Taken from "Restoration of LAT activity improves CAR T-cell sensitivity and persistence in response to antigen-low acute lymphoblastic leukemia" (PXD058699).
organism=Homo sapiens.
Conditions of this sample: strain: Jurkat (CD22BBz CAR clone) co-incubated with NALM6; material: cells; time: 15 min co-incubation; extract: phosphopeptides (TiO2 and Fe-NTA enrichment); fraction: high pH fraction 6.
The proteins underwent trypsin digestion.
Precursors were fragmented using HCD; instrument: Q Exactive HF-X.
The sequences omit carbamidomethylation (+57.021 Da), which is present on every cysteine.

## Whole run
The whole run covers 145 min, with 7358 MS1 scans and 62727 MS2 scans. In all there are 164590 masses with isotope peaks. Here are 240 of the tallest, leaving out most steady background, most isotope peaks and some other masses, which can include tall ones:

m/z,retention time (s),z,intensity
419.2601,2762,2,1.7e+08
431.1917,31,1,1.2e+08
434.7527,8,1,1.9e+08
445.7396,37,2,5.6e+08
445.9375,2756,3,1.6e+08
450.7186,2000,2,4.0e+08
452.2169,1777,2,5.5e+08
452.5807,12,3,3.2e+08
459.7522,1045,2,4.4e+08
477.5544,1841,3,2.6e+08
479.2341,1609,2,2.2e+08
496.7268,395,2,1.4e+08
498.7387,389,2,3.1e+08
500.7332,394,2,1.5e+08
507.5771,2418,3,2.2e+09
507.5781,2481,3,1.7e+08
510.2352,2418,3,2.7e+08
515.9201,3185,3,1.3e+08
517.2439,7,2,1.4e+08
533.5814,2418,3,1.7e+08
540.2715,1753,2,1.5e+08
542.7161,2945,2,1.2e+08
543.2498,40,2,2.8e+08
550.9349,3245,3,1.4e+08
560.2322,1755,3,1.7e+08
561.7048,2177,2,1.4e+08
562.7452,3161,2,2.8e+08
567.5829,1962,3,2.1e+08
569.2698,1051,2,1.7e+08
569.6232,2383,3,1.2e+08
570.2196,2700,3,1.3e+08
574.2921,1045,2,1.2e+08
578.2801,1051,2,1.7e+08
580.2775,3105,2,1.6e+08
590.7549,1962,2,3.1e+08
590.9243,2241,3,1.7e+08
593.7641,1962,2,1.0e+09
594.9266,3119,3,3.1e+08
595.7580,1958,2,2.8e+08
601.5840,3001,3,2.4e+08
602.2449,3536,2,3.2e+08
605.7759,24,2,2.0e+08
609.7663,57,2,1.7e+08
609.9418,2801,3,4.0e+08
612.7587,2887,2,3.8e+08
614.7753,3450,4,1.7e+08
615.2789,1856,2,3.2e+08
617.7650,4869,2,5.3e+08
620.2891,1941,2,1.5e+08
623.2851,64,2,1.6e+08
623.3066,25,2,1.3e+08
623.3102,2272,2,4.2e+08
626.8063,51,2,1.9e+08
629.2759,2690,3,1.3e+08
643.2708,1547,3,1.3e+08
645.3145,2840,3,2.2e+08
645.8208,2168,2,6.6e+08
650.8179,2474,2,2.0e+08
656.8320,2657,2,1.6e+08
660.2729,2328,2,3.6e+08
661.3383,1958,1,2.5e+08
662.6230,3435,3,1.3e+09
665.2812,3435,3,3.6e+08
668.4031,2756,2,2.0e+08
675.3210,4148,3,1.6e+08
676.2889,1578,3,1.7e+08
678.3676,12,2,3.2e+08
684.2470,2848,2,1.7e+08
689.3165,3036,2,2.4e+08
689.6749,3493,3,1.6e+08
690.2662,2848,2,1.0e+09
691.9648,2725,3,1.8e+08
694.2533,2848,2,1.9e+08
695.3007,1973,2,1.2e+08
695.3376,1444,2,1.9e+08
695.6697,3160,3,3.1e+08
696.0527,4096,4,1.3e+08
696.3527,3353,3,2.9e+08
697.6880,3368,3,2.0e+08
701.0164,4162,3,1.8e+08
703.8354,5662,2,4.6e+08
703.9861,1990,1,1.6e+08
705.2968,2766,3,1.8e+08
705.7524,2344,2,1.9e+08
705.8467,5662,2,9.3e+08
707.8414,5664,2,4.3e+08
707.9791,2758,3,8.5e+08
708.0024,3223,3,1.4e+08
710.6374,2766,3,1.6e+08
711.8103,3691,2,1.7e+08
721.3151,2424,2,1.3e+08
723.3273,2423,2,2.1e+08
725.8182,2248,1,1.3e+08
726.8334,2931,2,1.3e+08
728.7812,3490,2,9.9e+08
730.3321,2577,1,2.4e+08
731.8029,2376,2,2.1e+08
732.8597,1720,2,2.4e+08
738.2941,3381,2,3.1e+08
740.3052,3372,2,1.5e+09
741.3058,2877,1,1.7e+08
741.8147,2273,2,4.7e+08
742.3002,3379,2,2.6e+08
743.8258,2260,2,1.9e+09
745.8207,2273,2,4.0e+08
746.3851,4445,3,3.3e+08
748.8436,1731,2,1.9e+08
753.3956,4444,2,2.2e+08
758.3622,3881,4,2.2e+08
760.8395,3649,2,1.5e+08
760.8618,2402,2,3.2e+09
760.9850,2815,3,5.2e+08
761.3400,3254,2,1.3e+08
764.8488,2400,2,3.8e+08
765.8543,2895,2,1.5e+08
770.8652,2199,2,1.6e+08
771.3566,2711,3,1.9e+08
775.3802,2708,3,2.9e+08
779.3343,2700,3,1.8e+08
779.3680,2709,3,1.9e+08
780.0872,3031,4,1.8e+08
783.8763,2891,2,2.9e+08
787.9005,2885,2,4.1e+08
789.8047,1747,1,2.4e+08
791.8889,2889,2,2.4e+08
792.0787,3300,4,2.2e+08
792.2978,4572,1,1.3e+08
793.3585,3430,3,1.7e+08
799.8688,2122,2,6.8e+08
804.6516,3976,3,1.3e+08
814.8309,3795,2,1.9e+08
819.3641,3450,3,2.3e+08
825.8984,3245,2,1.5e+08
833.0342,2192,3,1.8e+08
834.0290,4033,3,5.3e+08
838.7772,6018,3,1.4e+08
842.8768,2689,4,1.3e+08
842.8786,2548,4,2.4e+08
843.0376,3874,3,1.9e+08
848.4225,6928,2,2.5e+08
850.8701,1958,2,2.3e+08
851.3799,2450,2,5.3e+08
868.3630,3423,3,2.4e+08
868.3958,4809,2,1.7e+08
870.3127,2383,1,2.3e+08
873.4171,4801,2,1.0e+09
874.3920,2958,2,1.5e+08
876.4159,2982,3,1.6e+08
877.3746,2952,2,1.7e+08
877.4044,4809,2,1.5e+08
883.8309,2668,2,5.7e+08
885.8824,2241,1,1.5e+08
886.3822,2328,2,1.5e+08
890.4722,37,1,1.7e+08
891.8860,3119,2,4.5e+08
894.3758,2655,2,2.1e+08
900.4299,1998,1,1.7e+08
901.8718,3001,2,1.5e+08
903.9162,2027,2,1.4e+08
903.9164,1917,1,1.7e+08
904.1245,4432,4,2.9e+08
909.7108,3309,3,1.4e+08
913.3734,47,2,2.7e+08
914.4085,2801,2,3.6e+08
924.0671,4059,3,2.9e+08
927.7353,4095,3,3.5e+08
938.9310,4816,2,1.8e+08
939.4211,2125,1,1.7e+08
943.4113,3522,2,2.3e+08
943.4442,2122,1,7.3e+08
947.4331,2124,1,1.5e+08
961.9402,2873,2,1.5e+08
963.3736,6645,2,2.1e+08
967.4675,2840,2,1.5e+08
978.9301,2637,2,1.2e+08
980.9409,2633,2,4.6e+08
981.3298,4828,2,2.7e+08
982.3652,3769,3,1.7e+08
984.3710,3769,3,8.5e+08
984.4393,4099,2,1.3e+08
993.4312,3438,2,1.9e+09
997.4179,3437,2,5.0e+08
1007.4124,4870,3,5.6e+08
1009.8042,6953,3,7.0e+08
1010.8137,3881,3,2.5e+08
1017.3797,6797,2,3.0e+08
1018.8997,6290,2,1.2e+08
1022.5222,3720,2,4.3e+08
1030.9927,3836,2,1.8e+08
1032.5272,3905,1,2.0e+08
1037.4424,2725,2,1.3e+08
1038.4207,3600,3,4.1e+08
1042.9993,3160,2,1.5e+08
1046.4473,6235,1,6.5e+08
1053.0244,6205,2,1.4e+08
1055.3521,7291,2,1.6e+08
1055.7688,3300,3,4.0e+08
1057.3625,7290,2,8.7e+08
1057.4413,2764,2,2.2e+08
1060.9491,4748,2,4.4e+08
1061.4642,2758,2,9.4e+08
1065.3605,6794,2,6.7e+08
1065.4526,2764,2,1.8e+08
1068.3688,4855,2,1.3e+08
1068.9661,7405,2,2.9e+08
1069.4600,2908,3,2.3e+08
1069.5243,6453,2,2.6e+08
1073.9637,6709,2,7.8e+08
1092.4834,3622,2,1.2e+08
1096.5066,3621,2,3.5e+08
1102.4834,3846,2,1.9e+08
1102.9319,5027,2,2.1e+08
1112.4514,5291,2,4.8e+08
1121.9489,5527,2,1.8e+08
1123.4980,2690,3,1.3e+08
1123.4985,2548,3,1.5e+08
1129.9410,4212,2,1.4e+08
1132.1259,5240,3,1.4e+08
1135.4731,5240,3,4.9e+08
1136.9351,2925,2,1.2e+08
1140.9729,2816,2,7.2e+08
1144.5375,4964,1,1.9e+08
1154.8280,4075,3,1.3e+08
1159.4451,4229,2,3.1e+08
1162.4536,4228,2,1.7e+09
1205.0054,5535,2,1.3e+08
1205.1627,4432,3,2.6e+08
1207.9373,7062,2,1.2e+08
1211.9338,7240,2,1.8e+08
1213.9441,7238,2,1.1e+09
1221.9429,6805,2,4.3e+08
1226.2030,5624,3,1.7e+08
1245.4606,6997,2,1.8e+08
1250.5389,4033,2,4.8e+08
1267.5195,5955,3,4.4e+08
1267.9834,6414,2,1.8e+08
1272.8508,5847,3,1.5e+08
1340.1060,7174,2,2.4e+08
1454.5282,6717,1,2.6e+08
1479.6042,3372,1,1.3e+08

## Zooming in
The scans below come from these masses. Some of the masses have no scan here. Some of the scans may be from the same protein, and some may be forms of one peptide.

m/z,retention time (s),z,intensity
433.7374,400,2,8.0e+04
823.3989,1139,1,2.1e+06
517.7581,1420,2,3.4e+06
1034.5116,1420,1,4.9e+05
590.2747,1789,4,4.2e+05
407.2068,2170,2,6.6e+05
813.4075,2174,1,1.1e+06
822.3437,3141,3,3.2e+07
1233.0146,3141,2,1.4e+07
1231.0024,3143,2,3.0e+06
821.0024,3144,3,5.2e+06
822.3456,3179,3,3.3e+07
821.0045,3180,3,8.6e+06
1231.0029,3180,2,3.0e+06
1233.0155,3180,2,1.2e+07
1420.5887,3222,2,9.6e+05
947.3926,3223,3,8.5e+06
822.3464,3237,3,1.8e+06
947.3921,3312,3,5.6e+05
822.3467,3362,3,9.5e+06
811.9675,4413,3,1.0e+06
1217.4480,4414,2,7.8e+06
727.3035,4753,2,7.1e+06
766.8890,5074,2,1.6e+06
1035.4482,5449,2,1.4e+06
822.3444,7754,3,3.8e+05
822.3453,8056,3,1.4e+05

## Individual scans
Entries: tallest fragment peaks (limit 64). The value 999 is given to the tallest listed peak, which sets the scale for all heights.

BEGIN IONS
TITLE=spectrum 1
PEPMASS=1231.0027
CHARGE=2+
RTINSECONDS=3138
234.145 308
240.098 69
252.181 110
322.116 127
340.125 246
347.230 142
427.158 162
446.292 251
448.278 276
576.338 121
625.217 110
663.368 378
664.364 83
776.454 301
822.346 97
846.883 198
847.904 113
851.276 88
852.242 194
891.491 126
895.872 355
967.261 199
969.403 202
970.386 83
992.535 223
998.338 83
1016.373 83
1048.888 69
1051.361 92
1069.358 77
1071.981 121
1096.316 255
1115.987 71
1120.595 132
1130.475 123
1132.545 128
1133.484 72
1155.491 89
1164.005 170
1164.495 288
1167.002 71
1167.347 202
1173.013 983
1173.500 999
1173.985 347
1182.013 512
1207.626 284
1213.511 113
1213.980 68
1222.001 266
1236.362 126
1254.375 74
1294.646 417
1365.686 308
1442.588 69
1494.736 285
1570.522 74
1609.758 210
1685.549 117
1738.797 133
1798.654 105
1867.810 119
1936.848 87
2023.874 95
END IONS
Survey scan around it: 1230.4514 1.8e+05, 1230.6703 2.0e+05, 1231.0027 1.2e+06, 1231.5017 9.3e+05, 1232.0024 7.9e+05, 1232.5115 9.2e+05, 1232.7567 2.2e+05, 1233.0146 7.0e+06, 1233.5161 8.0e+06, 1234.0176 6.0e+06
Annotated peaks: y2+ 234.15, y3+ 347.23, y4+ 448.28, y5+ 576.34, y6+ 663.37, y7+ 776.45, y8+ 891.49, y9+ 992.54, y10+ 1120.60, y11+ 1207.63, y12+ 1294.65, y13+ 1365.69, y14+ 1494.74, y15+ 1609.76, y16+ 1738.80, y21++ 1173.50, b3+ 340.13, b4+ 427.16, b7+ 852.24, b8+ 967.26, b9+ 1096.32, b10+ 1167.35, b11+ 1254.38, b14+ 1570.52, b15+ 1685.55, b16+ 1798.65, y18-H3PO4+ 1936.85, y19-H3PO4+ 2023.87, y21-H2O++ 1164.50, b3-H2O+ 322.12, b6-H3PO4+ 625.22, b9-H3PO4+ 998.34, b10-H3PO4+ 1069.36, b11-H2O+ 1236.36, b19-H2O++ 1048.89, p-H3PO4++ 1182.01, p-H2O++ 1222.00
Hits:
* DSHSS[Phospho]EEDEASSQTDLSQTISK (90%)
* DSHS[Phospho]SEEDEASSQTDLSQTISK (5%)
Localization is not certain.

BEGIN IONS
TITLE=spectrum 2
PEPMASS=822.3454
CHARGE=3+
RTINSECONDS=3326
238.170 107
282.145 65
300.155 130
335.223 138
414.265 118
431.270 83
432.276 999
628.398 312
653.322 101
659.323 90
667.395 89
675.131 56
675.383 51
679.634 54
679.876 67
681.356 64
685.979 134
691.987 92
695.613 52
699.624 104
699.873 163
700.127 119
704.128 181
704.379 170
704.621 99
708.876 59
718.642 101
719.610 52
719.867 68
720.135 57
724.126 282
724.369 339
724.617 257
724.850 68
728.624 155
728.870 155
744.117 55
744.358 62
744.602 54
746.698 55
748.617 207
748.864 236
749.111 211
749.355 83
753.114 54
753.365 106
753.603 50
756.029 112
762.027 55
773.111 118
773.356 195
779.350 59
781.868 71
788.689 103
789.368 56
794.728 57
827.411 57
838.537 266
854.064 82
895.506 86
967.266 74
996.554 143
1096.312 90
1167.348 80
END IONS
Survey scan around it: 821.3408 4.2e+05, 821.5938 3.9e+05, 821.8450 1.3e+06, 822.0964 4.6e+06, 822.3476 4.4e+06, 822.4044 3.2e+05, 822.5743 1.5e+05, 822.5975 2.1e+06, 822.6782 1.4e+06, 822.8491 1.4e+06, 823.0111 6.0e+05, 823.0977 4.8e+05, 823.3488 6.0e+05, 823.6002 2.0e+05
Annotated peaks: y2+ 238.17, y6+ 667.40, y8+ 895.51, y9+ 996.55, b8+ 967.27, b9+ 1096.31, b10+ 1167.35
Hits:
* DSHS[Phospho]SEEDEASSQTDLSQTISK[Label:2H(4)] (30%)
* DSHSS[Phospho]EEDEASSQTDLSQTISK[Label:2H(4)] (30%)
* DS[Phospho]HSSEEDEASSQTDLSQTISK[Label:2H(4)] (25%)
Localization is not certain.

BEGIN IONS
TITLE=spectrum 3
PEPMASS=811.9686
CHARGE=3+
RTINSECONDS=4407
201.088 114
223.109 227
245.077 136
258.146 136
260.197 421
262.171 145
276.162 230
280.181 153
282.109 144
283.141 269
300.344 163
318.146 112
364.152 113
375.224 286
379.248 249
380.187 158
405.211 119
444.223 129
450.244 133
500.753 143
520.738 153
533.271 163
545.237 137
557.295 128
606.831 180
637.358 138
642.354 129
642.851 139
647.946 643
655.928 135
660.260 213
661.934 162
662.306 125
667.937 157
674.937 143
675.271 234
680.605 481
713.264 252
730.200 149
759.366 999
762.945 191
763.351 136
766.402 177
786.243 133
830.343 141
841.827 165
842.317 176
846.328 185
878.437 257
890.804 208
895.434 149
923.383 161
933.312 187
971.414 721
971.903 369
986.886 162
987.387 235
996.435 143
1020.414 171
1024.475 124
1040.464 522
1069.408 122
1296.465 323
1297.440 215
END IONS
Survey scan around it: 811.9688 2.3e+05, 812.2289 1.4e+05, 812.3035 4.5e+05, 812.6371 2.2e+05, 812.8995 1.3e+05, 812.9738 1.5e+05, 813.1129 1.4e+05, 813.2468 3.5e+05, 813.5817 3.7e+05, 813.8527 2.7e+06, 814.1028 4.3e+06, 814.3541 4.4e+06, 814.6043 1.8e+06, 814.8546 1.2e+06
Annotated peaks: y3+ 405.21, y4+ 533.27, y6+ 759.37, y6++ 380.19, b2+ 201.09, b3+ 364.15, y9-H3PO4+ 1040.46, y9-H3PO4++ 520.74, y16-H3PO4++ 986.89, y16-H3PO4++ isotope 987.39
Hits:
* [Acetyl]-ASYFDEHDCEPS[Phospho]DPEQETR (90%)

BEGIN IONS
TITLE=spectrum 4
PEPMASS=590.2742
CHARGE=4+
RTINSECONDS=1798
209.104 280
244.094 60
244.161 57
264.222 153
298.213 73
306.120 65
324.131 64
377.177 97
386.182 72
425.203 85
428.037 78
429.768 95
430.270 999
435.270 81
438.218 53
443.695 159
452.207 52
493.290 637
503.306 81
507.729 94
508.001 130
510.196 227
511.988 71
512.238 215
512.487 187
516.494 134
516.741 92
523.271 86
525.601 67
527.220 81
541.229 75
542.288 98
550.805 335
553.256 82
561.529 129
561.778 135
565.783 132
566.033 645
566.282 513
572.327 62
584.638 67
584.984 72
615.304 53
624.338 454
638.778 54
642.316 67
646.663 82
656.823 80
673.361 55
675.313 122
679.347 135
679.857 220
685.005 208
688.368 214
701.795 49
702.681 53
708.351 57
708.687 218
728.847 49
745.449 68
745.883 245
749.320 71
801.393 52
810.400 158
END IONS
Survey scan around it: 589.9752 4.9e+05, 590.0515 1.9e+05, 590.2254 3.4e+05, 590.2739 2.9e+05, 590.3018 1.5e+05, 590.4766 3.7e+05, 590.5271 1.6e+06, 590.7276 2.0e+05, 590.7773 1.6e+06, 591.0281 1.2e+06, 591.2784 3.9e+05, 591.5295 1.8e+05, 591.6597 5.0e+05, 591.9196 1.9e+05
Annotated peaks: y4+ 503.31, y7++ 430.27, b2+ 209.10, b3+ 324.13, b5+ 510.20, b6+ 642.32, b7++ 386.18, b8++ 443.70, b9++ 507.73, y6-NH3+ 745.45, y9-H3PO4++ 493.29, b3-H2O+ 306.12, b7-H2O++ 377.18, p-H3PO4++++ 565.78, internal-ADG 244.09
Hits:
* HADGEK[Label:2H(4)]EDQFNGS[Phospho]PPR[Label:13C(6)]PQPR[Label:13C(6)] (90%)

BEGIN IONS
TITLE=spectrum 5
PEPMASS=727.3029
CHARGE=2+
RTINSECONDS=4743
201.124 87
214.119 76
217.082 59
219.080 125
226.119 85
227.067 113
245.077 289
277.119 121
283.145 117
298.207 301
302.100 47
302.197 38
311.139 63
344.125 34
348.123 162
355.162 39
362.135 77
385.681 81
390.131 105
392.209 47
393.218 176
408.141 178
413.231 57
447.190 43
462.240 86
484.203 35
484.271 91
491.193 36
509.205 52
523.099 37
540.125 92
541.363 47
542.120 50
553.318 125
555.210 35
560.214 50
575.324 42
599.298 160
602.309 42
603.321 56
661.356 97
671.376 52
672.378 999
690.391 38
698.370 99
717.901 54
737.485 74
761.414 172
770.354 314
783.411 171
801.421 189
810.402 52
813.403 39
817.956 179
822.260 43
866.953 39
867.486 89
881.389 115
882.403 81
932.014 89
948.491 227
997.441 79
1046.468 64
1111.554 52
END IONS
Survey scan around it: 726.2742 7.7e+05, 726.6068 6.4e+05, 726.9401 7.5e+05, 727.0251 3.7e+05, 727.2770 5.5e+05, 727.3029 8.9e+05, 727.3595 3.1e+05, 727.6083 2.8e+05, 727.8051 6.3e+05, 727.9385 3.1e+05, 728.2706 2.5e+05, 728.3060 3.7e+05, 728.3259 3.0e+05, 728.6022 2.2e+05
Annotated peaks: y3+ 393.22, y4+ 560.21, y6+ 770.35, y6++ 385.68, y8+ 1046.47, b2+ 245.08, b3+ 408.14, b4+ 555.21, y4-H3PO4+ 462.24, y5-H3PO4+ 575.32, y6-H3PO4+ 672.38, y7-H3PO4+ 801.42, y7-H2O+ 881.39, y8-H3PO4+ 948.49, y9-H3PO4+ 1111.55, b2-H2O+ 227.07, b3-H2O+ 390.13, a2+ 217.08, internal-FE 277.12, internal-YF-CO 283.15, internal-YF 311.14
Hits:
* EDYFEPIS[Phospho]PDR[Label:13C(6)] (99%)

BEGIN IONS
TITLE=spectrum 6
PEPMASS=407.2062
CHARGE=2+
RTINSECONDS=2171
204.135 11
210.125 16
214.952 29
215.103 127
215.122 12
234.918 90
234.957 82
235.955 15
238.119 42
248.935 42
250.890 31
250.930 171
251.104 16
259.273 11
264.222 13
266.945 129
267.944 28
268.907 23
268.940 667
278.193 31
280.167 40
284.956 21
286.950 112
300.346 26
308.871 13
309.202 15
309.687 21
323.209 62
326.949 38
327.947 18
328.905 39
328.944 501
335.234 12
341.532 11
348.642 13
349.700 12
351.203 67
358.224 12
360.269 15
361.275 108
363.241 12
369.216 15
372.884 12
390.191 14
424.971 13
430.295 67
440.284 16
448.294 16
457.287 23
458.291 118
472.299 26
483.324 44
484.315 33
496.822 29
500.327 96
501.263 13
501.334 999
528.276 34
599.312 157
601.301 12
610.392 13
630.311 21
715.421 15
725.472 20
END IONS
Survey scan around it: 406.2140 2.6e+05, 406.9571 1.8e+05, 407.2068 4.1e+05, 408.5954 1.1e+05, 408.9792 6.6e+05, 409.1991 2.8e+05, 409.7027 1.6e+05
Annotated peaks: y2+ 264.22, y3+ 361.28, y4+ 528.28, y5+ 599.31, b2+ 215.10, y4-H3PO4+ 430.30, y5-H3PO4+ 501.33
Hits:
* DVAS[Phospho]PLK[Label:2H(4)] (98%)

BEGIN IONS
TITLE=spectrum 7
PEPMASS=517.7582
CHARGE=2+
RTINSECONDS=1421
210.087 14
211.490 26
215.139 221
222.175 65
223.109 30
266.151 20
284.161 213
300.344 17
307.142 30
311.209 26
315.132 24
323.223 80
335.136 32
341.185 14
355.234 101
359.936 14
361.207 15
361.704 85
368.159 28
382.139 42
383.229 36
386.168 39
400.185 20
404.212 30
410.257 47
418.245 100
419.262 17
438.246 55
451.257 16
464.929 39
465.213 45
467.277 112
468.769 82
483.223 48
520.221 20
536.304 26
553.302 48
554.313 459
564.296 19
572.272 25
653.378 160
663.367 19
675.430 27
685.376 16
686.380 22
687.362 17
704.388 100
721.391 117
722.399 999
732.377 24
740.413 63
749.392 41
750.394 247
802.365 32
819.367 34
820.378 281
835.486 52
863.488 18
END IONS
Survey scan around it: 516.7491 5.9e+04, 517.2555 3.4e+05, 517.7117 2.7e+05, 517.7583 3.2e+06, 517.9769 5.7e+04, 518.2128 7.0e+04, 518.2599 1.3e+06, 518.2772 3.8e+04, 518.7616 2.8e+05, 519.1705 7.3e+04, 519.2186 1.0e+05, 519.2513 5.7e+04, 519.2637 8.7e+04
Annotated peaks: y2+ 222.18, y3+ 323.22, y4+ 410.26, y5+ 467.28, y6+ 554.31, y7+ 653.38, y8+ 820.38, b2+ 215.14, b3+ 382.14, y6-H2O+ 536.30, y8-H3PO4+ 722.40, y8-H2O+ 802.37, y8-H3PO4++ 361.70, y9-H3PO4+ 835.49, y9-H3PO4++ 418.25, b3-H3PO4+ 284.16, b4-H3PO4+ 383.23, p-H3PO4++ 468.77
Hits:
* TIS[Phospho]VSGSTAK[Label:2H(4)] (99%)

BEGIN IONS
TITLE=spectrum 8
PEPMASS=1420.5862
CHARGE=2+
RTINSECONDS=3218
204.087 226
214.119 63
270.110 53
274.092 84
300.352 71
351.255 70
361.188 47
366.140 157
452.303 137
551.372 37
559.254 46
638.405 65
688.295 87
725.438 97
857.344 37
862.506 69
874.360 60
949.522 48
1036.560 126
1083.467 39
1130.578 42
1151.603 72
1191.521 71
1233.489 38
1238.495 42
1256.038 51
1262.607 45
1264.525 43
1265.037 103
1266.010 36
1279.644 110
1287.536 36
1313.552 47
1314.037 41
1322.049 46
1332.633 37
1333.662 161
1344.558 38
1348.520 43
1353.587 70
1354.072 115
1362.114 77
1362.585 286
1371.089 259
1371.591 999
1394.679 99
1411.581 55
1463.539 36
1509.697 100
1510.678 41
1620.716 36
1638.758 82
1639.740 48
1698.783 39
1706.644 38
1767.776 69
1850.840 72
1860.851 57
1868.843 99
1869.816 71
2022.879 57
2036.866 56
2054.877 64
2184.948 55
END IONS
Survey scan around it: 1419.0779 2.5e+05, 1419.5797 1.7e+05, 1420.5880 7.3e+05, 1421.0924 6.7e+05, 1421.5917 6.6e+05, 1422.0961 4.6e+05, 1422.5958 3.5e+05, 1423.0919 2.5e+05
Annotated peaks: y3+ 351.26, y4+ 452.30, y5+ 551.37, y6+ 638.41, y7+ 725.44, y8+ 862.51, y9+ 949.52, y10+ 1036.56, y11+ 1151.60, y12+ 1279.64, y13+ 1394.68, y14+ 1509.70, y15+ 1638.76, y16+ 1767.78, y17+ 1868.84, y19+ 2054.88, y23++ 1314.04, b2+ 214.12, b3+ 361.19, y12-NH3+ 1262.61, y15-H2O+ 1620.72, y17-H2O+ 1850.84, y19-H2O+ 2036.87, y20-H2O++ 1083.47, y22-H3PO4++ 1191.52, y23-H3PO4++ 1265.04, y24-H3PO4++ 1322.05, b5-H3PO4+ 559.25, b6-H3PO4+ 688.30, b8-H3PO4+ 874.36, b11-H3PO4+ 1233.49, b12-H3PO4+ 1348.52, b13-H3PO4+ 1463.54, b15-H3PO4+ 1706.64, p-H3PO4++ 1371.59, p-H2O++ 1411.58
Hits:
* VNFS[Phospho]EEGETEEDDQDSSHSSVTTVK[Label:2H(4)] (95%)
* VNFSEEGET[Phospho]EEDDQDSSHSSVTTVK[Label:2H(4)] (5%)
Localization is not certain.

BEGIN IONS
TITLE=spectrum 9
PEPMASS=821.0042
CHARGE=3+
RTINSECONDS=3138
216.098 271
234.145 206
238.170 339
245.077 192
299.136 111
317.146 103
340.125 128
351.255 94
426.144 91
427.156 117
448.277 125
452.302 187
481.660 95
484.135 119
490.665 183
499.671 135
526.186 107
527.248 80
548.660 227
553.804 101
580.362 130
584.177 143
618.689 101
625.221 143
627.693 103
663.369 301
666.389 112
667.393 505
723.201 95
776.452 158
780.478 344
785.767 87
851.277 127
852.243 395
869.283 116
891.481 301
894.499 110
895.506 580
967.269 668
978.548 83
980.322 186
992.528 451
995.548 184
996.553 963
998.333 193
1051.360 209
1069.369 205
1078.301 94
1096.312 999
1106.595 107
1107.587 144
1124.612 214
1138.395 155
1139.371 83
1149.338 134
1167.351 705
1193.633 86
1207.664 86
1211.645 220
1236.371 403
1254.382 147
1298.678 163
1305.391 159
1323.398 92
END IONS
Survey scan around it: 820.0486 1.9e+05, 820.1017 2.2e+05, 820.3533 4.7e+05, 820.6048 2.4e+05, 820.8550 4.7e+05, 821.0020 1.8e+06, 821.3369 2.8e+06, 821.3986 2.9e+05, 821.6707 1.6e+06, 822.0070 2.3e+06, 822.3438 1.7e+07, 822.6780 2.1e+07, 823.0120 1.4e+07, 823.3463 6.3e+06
Same neutral mass as scan 1, in a different charge state and at about the same time. Shared peaks include that scan's b10+, b11+, y2+, y4+, y6+, y7+, y8+ and y9+.
Annotated peaks: y2+ 234.15, y4+ 448.28, y6+ 663.37, y7+ 776.45, y8+ 891.48, y9+ 992.53, b3+ 340.13, b4+ 427.16, b6+ 723.20, b7+ 852.24, b8+ 967.27, b8++ 484.14, b9+ 1096.31, b9++ 548.66, b10+ 1167.35, b10++ 584.18, b11+ 1254.38, b11++ 627.69, b14++ 785.77, b6-H3PO4+ 625.22, b9-H3PO4+ 998.33, b9-H2O+ 1078.30, b9-H3PO4++ 499.67, b10-H3PO4+ 1069.37, b10-H2O+ 1149.34, b11-H2O+ 1236.37, b11-H2O++ 618.69, b12-H2O+ 1323.40, internal-SQ 216.10, internal-ED 245.08, internal-SQT-H2O 299.14, internal-SQT 317.15
Hits:
* DSHSS[Phospho]EEDEASSQTDLSQTISK (85%)
* DSHS[Phospho]SEEDEASSQTDLSQTISK (15%)
Localization is not certain.

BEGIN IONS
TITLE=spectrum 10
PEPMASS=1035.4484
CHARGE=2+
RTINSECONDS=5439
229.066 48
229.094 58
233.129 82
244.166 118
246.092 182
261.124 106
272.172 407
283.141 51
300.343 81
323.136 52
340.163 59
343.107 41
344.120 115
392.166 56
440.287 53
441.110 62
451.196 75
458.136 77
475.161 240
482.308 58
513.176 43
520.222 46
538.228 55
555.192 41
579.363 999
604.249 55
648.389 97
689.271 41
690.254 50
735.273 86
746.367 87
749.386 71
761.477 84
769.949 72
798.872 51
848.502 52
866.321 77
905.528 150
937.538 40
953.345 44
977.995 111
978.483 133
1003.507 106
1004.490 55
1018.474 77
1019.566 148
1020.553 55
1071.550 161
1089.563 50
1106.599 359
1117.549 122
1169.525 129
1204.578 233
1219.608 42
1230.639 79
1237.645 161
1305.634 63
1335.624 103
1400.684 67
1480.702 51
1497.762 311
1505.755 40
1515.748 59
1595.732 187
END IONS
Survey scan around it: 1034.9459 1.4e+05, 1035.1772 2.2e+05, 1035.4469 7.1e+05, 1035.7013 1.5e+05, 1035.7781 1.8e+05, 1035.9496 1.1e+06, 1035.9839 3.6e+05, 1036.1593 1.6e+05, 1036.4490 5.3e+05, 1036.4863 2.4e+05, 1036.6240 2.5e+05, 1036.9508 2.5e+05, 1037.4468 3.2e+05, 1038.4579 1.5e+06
Annotated peaks: y2+ 272.17, y4+ 482.31, y5+ 579.36, y6+ 746.37, y9+ 1003.51, y10+ 1117.55, y11+ 1204.58, y12+ 1335.62, y14+ 1595.73, b2+ 246.09, b4+ 475.16, b6+ 735.27, b7+ 866.32, b8+ 953.35, y6-H3PO4+ 648.39, y7-H3PO4+ 761.48, y8-H3PO4+ 848.50, y9-H3PO4+ 905.53, y10-H3PO4+ 1019.57, y11-H3PO4+ 1106.60, y12-H3PO4+ 1237.65, y13-H3PO4+ 1400.68, y14-H3PO4+ 1497.76, y14-H3PO4++ 749.39, b2-NH3+ 229.07, b3-NH3+ 343.11, b4-NH3+ 458.14, b5-NH3+ 555.19, internal-NN 229.09, internal-PY-CO 233.13, internal-PY 261.12, internal-NND 344.12, internal-PYM 392.17
Hits:
* MNNDPYMSNGSLS[Phospho]PPIPR (99%)

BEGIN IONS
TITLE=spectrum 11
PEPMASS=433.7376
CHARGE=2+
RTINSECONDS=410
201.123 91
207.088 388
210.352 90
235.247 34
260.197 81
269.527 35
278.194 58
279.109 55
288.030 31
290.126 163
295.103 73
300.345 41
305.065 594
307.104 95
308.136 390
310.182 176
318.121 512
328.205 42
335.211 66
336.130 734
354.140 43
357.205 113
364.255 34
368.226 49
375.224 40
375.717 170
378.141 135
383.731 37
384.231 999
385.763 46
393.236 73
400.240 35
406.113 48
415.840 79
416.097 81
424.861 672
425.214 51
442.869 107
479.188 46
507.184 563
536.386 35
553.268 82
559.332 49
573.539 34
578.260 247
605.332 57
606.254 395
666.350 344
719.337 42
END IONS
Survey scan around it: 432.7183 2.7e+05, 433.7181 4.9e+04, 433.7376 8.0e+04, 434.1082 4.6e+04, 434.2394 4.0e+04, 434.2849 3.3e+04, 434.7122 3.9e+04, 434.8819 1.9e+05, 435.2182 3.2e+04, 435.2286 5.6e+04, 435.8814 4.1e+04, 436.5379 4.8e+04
Annotated peaks: y2+ 310.18, y4+ 553.27, y5+ 666.35, b2+ 201.12
Hits:
* TVLQDER[Label:13C(6)] (60%)

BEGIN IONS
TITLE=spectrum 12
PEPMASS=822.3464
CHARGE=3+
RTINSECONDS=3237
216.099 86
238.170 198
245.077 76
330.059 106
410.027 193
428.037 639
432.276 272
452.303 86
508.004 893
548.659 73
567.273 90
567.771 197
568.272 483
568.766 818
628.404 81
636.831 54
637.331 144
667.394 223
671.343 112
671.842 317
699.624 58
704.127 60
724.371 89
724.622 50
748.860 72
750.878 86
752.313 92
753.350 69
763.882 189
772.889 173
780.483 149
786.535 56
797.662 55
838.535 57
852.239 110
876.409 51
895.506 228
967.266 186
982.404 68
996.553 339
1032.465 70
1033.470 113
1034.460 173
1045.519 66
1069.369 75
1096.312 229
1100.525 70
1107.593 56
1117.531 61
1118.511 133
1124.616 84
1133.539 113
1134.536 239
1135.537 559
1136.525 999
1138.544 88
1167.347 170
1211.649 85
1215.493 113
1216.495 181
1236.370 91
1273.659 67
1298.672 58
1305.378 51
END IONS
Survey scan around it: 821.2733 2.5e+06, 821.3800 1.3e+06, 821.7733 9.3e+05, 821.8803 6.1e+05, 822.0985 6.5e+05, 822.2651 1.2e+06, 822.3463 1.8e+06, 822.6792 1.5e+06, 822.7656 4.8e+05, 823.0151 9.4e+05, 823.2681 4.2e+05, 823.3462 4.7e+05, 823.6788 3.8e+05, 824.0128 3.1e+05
Annotated peaks: y2+ 238.17, y4+ 452.30, y6+ 667.39, y7+ 780.48, y8+ 895.51, y9+ 996.55, y10+ 1124.62, y11+ 1211.65, y12+ 1298.67, b7+ 852.24, b8+ 967.27, b9+ 1096.31, b9++ 548.66, b10+ 1167.35, y10-NH3+ 1107.59, b10-H3PO4+ 1069.37, b11-H2O+ 1236.37
Hits:
* DSHS[Phospho]SEEDEASSQTDLSQTISK[Label:2H(4)] (40%)
* DS[Phospho]HSSEEDEASSQTDLSQTISK[Label:2H(4)] (30%)
* DSHSS[Phospho]EEDEASSQTDLSQTISK[Label:2H(4)] (30%)
Localization is not certain.

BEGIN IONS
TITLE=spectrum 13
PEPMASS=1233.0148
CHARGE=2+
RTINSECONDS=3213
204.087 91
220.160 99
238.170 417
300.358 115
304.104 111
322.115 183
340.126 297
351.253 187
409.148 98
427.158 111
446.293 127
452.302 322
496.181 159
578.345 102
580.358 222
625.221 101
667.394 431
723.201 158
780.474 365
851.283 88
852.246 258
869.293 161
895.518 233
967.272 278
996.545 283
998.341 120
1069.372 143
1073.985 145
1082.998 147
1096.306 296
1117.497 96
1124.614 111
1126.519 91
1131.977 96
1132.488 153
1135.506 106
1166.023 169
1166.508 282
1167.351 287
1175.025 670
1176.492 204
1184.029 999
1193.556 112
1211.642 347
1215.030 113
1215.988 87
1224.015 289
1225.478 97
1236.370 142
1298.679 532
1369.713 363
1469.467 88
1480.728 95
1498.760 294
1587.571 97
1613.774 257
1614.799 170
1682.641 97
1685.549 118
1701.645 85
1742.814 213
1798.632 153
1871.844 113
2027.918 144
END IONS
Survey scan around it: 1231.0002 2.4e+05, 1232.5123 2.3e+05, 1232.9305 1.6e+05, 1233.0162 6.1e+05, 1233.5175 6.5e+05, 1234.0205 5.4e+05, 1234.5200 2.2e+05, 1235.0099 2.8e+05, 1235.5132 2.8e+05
Relative to scan 1, this peptide measures about 4.02 Da heavier. The peaks in common include scan 1's b3+, b4+, b7+, b8+, b9+, b10+, b15+ and b16+. Moved by the same mass: scan 1's y2+ to 238.17, y3+ to 351.25, y4+ to 452.30, y5+ to 580.36, y6+ to 667.39.
Annotated peaks: y2+ 238.17, y3+ 351.25, y4+ 452.30, y5+ 580.36, y6+ 667.39, y7+ 780.47, y8+ 895.52, y9+ 996.55, y10+ 1124.61, y11+ 1211.64, y12+ 1298.68, y13+ 1369.71, y14+ 1498.76, y15+ 1613.77, y16+ 1742.81, y17+ 1871.84, y20++ 1131.98, b3+ 340.13, b4+ 427.16, b6+ 723.20, b7+ 852.25, b8+ 967.27, b9+ 1096.31, b10+ 1167.35, b13+ 1469.47, b15+ 1685.55, b16+ 1798.63, y2-H2O+ 220.16, y14-H2O+ 1480.73, y19-H3PO4+ 2027.92, y20-H3PO4++ 1083.00, y21-H3PO4++ 1126.52, y21-H2O++ 1166.51, b3-H2O+ 322.12, b4-H2O+ 409.15, b5-H3PO4+ 496.18, b6-H3PO4+ 625.22, b8-H3PO4+ 869.29, b9-H3PO4+ 998.34, b10-H3PO4+ 1069.37, b11-H2O+ 1236.37, b15-H3PO4+ 1587.57, p-H3PO4++ 1184.03, p-H2O++ 1224.02, y20++ isotope 1132.49
Hits:
* DSHSS[Phospho]EEDEASSQTDLSQTISK[Label:2H(4)] (90%)
* DSHS[Phospho]SEEDEASSQTDLSQTISK[Label:2H(4)] (5%)
Localization is not certain.

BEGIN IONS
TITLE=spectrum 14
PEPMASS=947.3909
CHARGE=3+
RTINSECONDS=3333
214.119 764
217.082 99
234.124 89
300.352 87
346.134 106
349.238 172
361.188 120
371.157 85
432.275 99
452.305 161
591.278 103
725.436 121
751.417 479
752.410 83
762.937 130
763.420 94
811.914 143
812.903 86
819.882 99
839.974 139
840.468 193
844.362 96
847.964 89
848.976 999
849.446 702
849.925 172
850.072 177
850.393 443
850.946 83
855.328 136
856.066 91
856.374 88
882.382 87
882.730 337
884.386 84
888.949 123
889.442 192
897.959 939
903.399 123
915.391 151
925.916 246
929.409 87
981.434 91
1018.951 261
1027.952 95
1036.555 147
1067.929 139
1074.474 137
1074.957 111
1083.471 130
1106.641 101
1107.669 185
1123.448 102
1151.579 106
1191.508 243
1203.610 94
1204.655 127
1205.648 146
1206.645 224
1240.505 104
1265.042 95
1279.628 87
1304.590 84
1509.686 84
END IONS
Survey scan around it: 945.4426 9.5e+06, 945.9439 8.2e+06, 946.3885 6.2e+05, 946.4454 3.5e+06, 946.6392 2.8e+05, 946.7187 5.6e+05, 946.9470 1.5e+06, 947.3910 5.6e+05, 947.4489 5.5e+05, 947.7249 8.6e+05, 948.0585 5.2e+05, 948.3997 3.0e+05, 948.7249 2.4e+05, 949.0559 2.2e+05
The same neutral mass as scan 8, in a different charge state, but 2 min later. A modification may sit on another residue here, which would move the fragments between the two sites. The peaks in common include scan 8's b2+, b3+, y4+, y7+, y10+, y11+, y12+ and y14+.
Annotated peaks: y4+ 452.31, y7+ 725.44, y10+ 1036.56, y11+ 1151.58, y12+ 1279.63, y14+ 1509.69, y15++ 819.88, y16++ 884.39, y19++ 1067.93, y22++ 1240.51, b2+ 214.12, b3+ 361.19, y17-H3PO4++ 925.92, y19-H3PO4++ 1018.95, y20-H3PO4++ 1083.47, y20-H2O++ 1123.45, y22-H3PO4++ 1191.51, y23-H3PO4++ 1265.04
Hits:
* VNFSEEGET[Phospho]EEDDQDSSHSSVTTVK[Label:2H(4)] (99%)

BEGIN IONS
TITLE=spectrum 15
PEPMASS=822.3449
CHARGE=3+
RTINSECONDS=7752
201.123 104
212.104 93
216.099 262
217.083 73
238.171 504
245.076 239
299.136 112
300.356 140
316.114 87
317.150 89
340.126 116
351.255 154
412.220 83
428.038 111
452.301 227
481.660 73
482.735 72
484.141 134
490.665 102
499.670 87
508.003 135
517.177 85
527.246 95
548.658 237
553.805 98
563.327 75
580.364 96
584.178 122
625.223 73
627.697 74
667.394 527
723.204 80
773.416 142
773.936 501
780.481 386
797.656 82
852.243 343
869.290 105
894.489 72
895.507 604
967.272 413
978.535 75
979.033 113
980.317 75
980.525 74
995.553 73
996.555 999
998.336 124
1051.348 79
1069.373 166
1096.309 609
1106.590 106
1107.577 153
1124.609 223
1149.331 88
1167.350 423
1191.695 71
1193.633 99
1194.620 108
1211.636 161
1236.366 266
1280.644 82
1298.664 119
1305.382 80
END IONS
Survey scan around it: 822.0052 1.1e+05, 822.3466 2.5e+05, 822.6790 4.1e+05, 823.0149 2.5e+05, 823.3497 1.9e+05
The same neutral mass as scan 13, in a different charge state, but 76 min later. A modification may sit on another residue here, which would move the fragments between the two sites. Recurring here: that scan's y5+, y6+, y7+, y8+, y9+, y10+, y11+ and y12+.
Annotated peaks: y2+ 238.17, y3+ 351.26, y4+ 452.30, y5+ 580.36, y6+ 667.39, y7+ 780.48, y8+ 895.51, y9+ 996.56, y10+ 1124.61, y11+ 1211.64, y12+ 1298.66, b3+ 340.13, b6+ 723.20, b7+ 852.24, b8+ 967.27, b8++ 484.14, b9+ 1096.31, b9++ 548.66, b10+ 1167.35, b10++ 584.18, b11++ 627.70, y5-NH3+ 563.33, y9-H2O+ 978.54, y10-H2O+ 1106.59, y10-NH3+ 1107.58, y10-H2O++ 553.81, y11-H2O+ 1193.63, y11-NH3+ 1194.62, y12-H2O+ 1280.64, b6-H3PO4+ 625.22, b8-H3PO4+ 869.29, b9-H3PO4+ 998.34, b9-H3PO4++ 499.67, b10-H3PO4+ 1069.37, b10-H2O+ 1149.33, b11-H2O+ 1236.37, internal-LS 201.12, internal-SQ 216.10, internal-SE 217.08, internal-ED 245.08, internal-DEA 316.11
Hits:
* DSHS[Phospho]SEEDEASSQTDLSQTISK[Label:2H(4)] (65%)
* DSHSS[Phospho]EEDEASSQTDLSQTISK[Label:2H(4)] (30%)
* DS[Phospho]HSSEEDEASSQTDLSQTISK[Label:2H(4)] (5%)
Localization is not certain.

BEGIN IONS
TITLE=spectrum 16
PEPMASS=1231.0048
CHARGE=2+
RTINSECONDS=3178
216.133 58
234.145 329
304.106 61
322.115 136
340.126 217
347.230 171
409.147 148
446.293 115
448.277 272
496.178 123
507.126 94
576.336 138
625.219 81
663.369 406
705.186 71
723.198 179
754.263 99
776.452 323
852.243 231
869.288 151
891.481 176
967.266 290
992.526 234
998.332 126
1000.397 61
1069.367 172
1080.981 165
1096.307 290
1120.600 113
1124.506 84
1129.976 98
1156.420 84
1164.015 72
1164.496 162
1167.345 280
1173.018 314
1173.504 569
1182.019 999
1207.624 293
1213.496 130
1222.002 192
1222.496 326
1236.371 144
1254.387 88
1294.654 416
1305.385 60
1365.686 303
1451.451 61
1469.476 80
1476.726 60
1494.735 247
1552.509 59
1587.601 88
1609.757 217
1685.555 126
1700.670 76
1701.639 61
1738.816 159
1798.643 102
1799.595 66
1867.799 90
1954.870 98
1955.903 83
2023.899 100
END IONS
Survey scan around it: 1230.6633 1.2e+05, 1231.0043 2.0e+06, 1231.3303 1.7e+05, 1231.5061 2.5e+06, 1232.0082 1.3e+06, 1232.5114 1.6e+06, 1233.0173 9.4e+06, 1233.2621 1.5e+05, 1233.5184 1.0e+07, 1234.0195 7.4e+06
Same precursor as scan 1. A modification may sit on another residue here, which would move the fragments between the two sites. The peaks in common include that scan's y10+, y11+, y12+, y13+, y14+, y15+, y16+ and y21++.
Annotated peaks: y2+ 234.15, y3+ 347.23, y4+ 448.28, y5+ 576.34, y6+ 663.37, y7+ 776.45, y8+ 891.48, y9+ 992.53, y10+ 1120.60, y11+ 1207.62, y12+ 1294.65, y13+ 1365.69, y14+ 1494.74, y15+ 1609.76, y16+ 1738.82, y18+ 1954.87, y20++ 1129.98, y21++ 1173.50, b3+ 340.13, b4+ 507.13, b6+ 723.20, b7+ 852.24, b8+ 967.27, b9+ 1096.31, b10+ 1167.35, b11+ 1254.39, b13+ 1469.48, b15+ 1685.56, b16+ 1798.64, y2-H2O+ 216.13, y14-H2O+ 1476.73, y19-H3PO4+ 2023.90, y20-H3PO4++ 1080.98, y21-H3PO4++ 1124.51, y21-H2O++ 1164.50, b3-H2O+ 322.12, b4-H3PO4+ 409.15, b5-H3PO4+ 496.18, b6-H3PO4+ 625.22, b6-H2O+ 705.19, b7-H3PO4+ 754.26, b8-H3PO4+ 869.29, b9-H3PO4+ 998.33, b10-H3PO4+ 1069.37, b11-H3PO4+ 1156.42, b11-H2O+ 1236.37, b13-H2O+ 1451.45, b14-H2O+ 1552.51, b16-H3PO4+ 1700.67, p-H3PO4++ 1182.02, p-H2O++ 1222.00, p-NH3++ 1222.50
Hits:
* DSHS[Phospho]SEEDEASSQTDLSQTISK (98%)

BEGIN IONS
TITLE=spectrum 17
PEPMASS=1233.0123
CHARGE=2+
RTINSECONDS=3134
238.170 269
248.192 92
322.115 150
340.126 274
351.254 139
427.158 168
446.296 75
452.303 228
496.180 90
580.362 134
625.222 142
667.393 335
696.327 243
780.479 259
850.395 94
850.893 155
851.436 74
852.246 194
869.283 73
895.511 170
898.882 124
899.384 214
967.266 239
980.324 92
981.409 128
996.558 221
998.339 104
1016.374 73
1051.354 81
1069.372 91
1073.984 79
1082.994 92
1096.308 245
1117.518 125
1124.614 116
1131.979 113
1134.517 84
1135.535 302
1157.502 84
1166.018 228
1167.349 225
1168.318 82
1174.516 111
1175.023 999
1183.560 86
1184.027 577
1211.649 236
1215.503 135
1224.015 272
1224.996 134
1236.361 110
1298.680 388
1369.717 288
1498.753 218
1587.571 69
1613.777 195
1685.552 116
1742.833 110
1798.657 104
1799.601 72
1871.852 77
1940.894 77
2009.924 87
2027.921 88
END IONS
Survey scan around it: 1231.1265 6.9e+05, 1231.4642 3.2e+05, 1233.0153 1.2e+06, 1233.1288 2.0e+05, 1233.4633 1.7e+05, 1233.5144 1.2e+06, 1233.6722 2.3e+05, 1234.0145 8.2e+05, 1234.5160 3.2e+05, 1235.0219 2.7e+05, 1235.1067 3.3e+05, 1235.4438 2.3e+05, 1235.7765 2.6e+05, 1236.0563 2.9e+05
The same precursor as scan 13. Recurring here: that scan's y11+, y12+, y13+, y14+, y15+, y16+, y17+ and y20++.
Annotated peaks: y2+ 238.17, y3+ 351.25, y4+ 452.30, y5+ 580.36, y6+ 667.39, y7+ 780.48, y8+ 895.51, y9+ 996.56, y10+ 1124.61, y11+ 1211.65, y12+ 1298.68, y13+ 1369.72, y14+ 1498.75, y15+ 1613.78, y16+ 1742.83, y17+ 1871.85, y20++ 1131.98, b3+ 340.13, b4+ 427.16, b7+ 852.25, b8+ 967.27, b9+ 1096.31, b10+ 1167.35, b15+ 1685.55, b16+ 1798.66, y18-H3PO4+ 1940.89, y19-H3PO4+ 2027.92, y20-H3PO4++ 1082.99, b3-H2O+ 322.12, b5-H3PO4+ 496.18, b6-H3PO4+ 625.22, b8-H3PO4+ 869.28, b9-H3PO4+ 998.34, b10-H3PO4+ 1069.37, b11-H2O+ 1236.36, b15-H3PO4+ 1587.57, p-H3PO4++ 1184.03, p-H2O++ 1224.02
Hits:
* DSHSS[Phospho]EEDEASSQTDLSQTISK[Label:2H(4)] (95%)

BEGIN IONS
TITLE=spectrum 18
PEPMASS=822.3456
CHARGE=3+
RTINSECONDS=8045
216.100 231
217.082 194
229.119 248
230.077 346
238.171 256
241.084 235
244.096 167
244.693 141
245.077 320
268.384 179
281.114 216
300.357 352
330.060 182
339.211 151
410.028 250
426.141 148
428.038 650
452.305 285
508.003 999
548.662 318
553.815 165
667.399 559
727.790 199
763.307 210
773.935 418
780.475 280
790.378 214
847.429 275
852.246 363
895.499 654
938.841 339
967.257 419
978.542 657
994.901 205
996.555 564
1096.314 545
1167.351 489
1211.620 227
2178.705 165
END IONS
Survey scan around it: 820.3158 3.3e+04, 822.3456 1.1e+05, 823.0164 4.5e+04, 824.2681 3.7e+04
Annotated peaks: y2+ 238.17, y4+ 452.31, y6+ 667.40, y7+ 780.48, y8+ 895.50, y9+ 996.56, b7+ 852.25, b8+ 967.26, b9+ 1096.31, b9++ 548.66, b10+ 1167.35, y9-H2O+ 978.54, internal-SQ 216.10, internal-SE 217.08, internal-DL 229.12, internal-ED 245.08
Hits:
* DSHS[Phospho]SEEDEASSQTDLSQTISK[Label:2H(4)] (35%)
* DSHSS[Phospho]EEDEASSQTDLSQTISK[Label:2H(4)] (30%)
* DS[Phospho]HSSEEDEASSQTDLSQTISK[Label:2H(4)] (30%)
Localization is not certain.

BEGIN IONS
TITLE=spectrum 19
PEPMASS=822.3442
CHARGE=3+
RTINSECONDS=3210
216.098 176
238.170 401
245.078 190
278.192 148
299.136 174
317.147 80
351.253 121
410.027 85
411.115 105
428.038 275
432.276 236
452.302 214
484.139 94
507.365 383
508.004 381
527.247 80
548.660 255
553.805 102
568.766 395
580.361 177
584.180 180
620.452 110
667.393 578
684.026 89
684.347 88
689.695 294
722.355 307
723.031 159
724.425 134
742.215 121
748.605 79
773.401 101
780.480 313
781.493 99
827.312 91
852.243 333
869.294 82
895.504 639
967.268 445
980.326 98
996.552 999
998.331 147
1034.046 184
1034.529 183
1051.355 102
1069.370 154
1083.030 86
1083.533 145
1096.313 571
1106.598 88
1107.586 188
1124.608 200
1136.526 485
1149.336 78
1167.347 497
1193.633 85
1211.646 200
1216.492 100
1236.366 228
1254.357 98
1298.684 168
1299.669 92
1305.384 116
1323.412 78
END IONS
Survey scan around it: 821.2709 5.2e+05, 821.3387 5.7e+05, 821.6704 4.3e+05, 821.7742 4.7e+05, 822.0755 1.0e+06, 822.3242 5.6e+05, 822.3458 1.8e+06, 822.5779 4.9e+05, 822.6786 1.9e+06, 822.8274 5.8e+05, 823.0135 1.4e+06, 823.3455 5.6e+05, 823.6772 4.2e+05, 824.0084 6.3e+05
Annotated peaks: y2+ 238.17, y3+ 351.25, y4+ 452.30, y5+ 580.36, y6+ 667.39, y7+ 780.48, y8+ 895.50, y9+ 996.55, y10+ 1124.61, y11+ 1211.65, y12+ 1298.68, b7+ 852.24, b8+ 967.27, b8++ 484.14, b9+ 1096.31, b9++ 548.66, b10+ 1167.35, b10++ 584.18, y10-H2O+ 1106.60, y10-NH3+ 1107.59, y10-H2O++ 553.81, y11-H2O+ 1193.63, b8-H3PO4+ 869.29, b9-H3PO4+ 998.33, b10-H3PO4+ 1069.37, b10-H2O+ 1149.34, b11-H2O+ 1236.37, b12-H2O+ 1323.41, internal-SQ 216.10, internal-ED 245.08, internal-SQT-H2O 299.14, internal-SQT 317.15
Hits:
* DSHS[Phospho]SEEDEASSQTDLSQTISK[Label:2H(4)] (40%)
* DS[Phospho]HSSEEDEASSQTDLSQTISK[Label:2H(4)] (30%)
* DSHSS[Phospho]EEDEASSQTDLSQTISK[Label:2H(4)] (30%)
Localization is not certain.

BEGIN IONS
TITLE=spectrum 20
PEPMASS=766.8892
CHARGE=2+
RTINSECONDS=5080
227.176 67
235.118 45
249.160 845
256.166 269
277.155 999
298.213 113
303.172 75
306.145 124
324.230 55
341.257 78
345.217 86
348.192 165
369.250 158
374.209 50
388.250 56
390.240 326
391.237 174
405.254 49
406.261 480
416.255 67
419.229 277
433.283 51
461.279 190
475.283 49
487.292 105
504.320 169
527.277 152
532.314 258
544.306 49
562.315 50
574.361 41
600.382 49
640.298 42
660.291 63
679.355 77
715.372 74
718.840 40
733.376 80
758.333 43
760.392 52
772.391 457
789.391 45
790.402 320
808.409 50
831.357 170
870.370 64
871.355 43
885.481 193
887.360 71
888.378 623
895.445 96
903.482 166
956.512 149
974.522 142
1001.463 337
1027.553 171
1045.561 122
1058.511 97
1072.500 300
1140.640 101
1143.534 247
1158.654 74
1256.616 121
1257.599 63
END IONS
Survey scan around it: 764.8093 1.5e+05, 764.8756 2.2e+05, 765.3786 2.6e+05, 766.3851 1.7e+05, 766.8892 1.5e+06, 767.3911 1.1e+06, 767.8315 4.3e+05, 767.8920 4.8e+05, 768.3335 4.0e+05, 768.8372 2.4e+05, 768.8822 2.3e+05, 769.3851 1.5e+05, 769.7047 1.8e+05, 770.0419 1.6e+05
Annotated peaks: y8+ 1072.50, y9+ 1143.53, y10+ 1256.62, b2+ 277.16, b3+ 390.24, b4+ 461.28, y8-H3PO4+ 974.52, y9-H3PO4+ 1045.56, y10-H3PO4+ 1158.65, a2+ 249.16, a4+ 433.28, internal-LLA 298.21, internal-IAY 348.19
Hits:
* YLLAMVIAYFS[Phospho]R[Label:13C(6)] (15%)
* IYLAKDKT[Phospho]TGQSK (10%)

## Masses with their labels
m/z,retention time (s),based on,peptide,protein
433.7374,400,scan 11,TVLQDER[Label:13C(6)] (uncertain),"NUP188 (or a close relative), if the peptide is right"
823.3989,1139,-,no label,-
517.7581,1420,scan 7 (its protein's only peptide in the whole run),TIS[Phospho]VSGSTAK[Label:2H(4)],DMXL2 (rests on one peptide)
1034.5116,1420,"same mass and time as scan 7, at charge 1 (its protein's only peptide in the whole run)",TIS[Phospho]VSGSTAK[Label:2H(4)],DMXL2 (rests on one peptide)
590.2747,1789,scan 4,HADGEK[Label:2H(4)]EDQFNGS[Phospho]PPR[Label:13C(6)]PQPR[Label:13C(6)],VIRMA
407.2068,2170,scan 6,DVAS[Phospho]PLK[Label:2H(4)],NUP188
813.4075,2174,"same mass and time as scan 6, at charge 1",DVAS[Phospho]PLK[Label:2H(4)],NUP188
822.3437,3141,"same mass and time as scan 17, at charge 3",DSHSS[Phospho]EEDEASSQTDLSQTISK[Label:2H(4)],TOR1AIP1
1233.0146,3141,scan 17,DSHSS[Phospho]EEDEASSQTDLSQTISK[Label:2H(4)],TOR1AIP1
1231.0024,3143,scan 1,DSHSS[Phospho]EEDEASSQTDLSQTISK (site uncertain),TOR1AIP1
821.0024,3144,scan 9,DSHSS[Phospho]EEDEASSQTDLSQTISK (site uncertain),TOR1AIP1
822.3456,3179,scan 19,DSHS[Phospho]SEEDEASSQTDLSQTISK[Label:2H(4)] (site uncertain),TOR1AIP1
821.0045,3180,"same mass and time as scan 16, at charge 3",DSHS[Phospho]SEEDEASSQTDLSQTISK,TOR1AIP1
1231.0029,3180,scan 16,DSHS[Phospho]SEEDEASSQTDLSQTISK,TOR1AIP1
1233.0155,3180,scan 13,DSHSS[Phospho]EEDEASSQTDLSQTISK[Label:2H(4)] (site uncertain),TOR1AIP1
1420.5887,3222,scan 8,VNFS[Phospho]EEGETEEDDQDSSHSSVTTVK[Label:2H(4)] (site uncertain),TOR1AIP1
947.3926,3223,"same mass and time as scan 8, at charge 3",VNFS[Phospho]EEGETEEDDQDSSHSSVTTVK[Label:2H(4)] (site uncertain),TOR1AIP1
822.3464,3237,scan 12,DSHS[Phospho]SEEDEASSQTDLSQTISK[Label:2H(4)] (site uncertain),TOR1AIP1
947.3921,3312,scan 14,VNFSEEGET[Phospho]EEDDQDSSHSSVTTVK[Label:2H(4)],TOR1AIP1
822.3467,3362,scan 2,DSHS[Phospho]SEEDEASSQTDLSQTISK[Label:2H(4)] (site uncertain),TOR1AIP1
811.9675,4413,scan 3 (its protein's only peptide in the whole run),[Acetyl]-ASYFDEHDCEPS[Phospho]DPEQETR,RNF181 (rests on one peptide)
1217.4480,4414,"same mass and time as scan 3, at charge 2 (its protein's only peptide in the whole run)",[Acetyl]-ASYFDEHDCEPS[Phospho]DPEQETR,RNF181 (rests on one peptide)
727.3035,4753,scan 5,EDYFEPIS[Phospho]PDR[Label:13C(6)],VIRMA
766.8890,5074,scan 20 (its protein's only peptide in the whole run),YLLAMVIAYFS[Phospho]R[Label:13C(6)] (only a guess),"SPDYE8 (or a close relative), if the peptide is right (rests on one peptide)"
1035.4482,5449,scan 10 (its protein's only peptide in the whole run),MNNDPYMSNGSLS[Phospho]PPIPR,LEF1 (rests on one peptide)
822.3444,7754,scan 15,DSHS[Phospho]SEEDEASSQTDLSQTISK[Label:2H(4)] (site uncertain),TOR1AIP1
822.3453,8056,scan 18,DSHS[Phospho]SEEDEASSQTDLSQTISK[Label:2H(4)] (site uncertain),TOR1AIP1

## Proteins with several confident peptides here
- Scans 1, 2, 8, 9, 12, 13, 14, 15, 16, 17, 18 and 19: 2 peptides of Torsin-1A-interacting protein 1 (TOR1AIP1, Q5JTV8). These scans cover residues 153-174 and 212-236 of its 583 residues.
- Scans 4 and 5: 2 peptides of Protein virilizer homolog (VIRMA, Q69YN4). These scans cover residues 161-180 and 215-225 of its 1812 residues.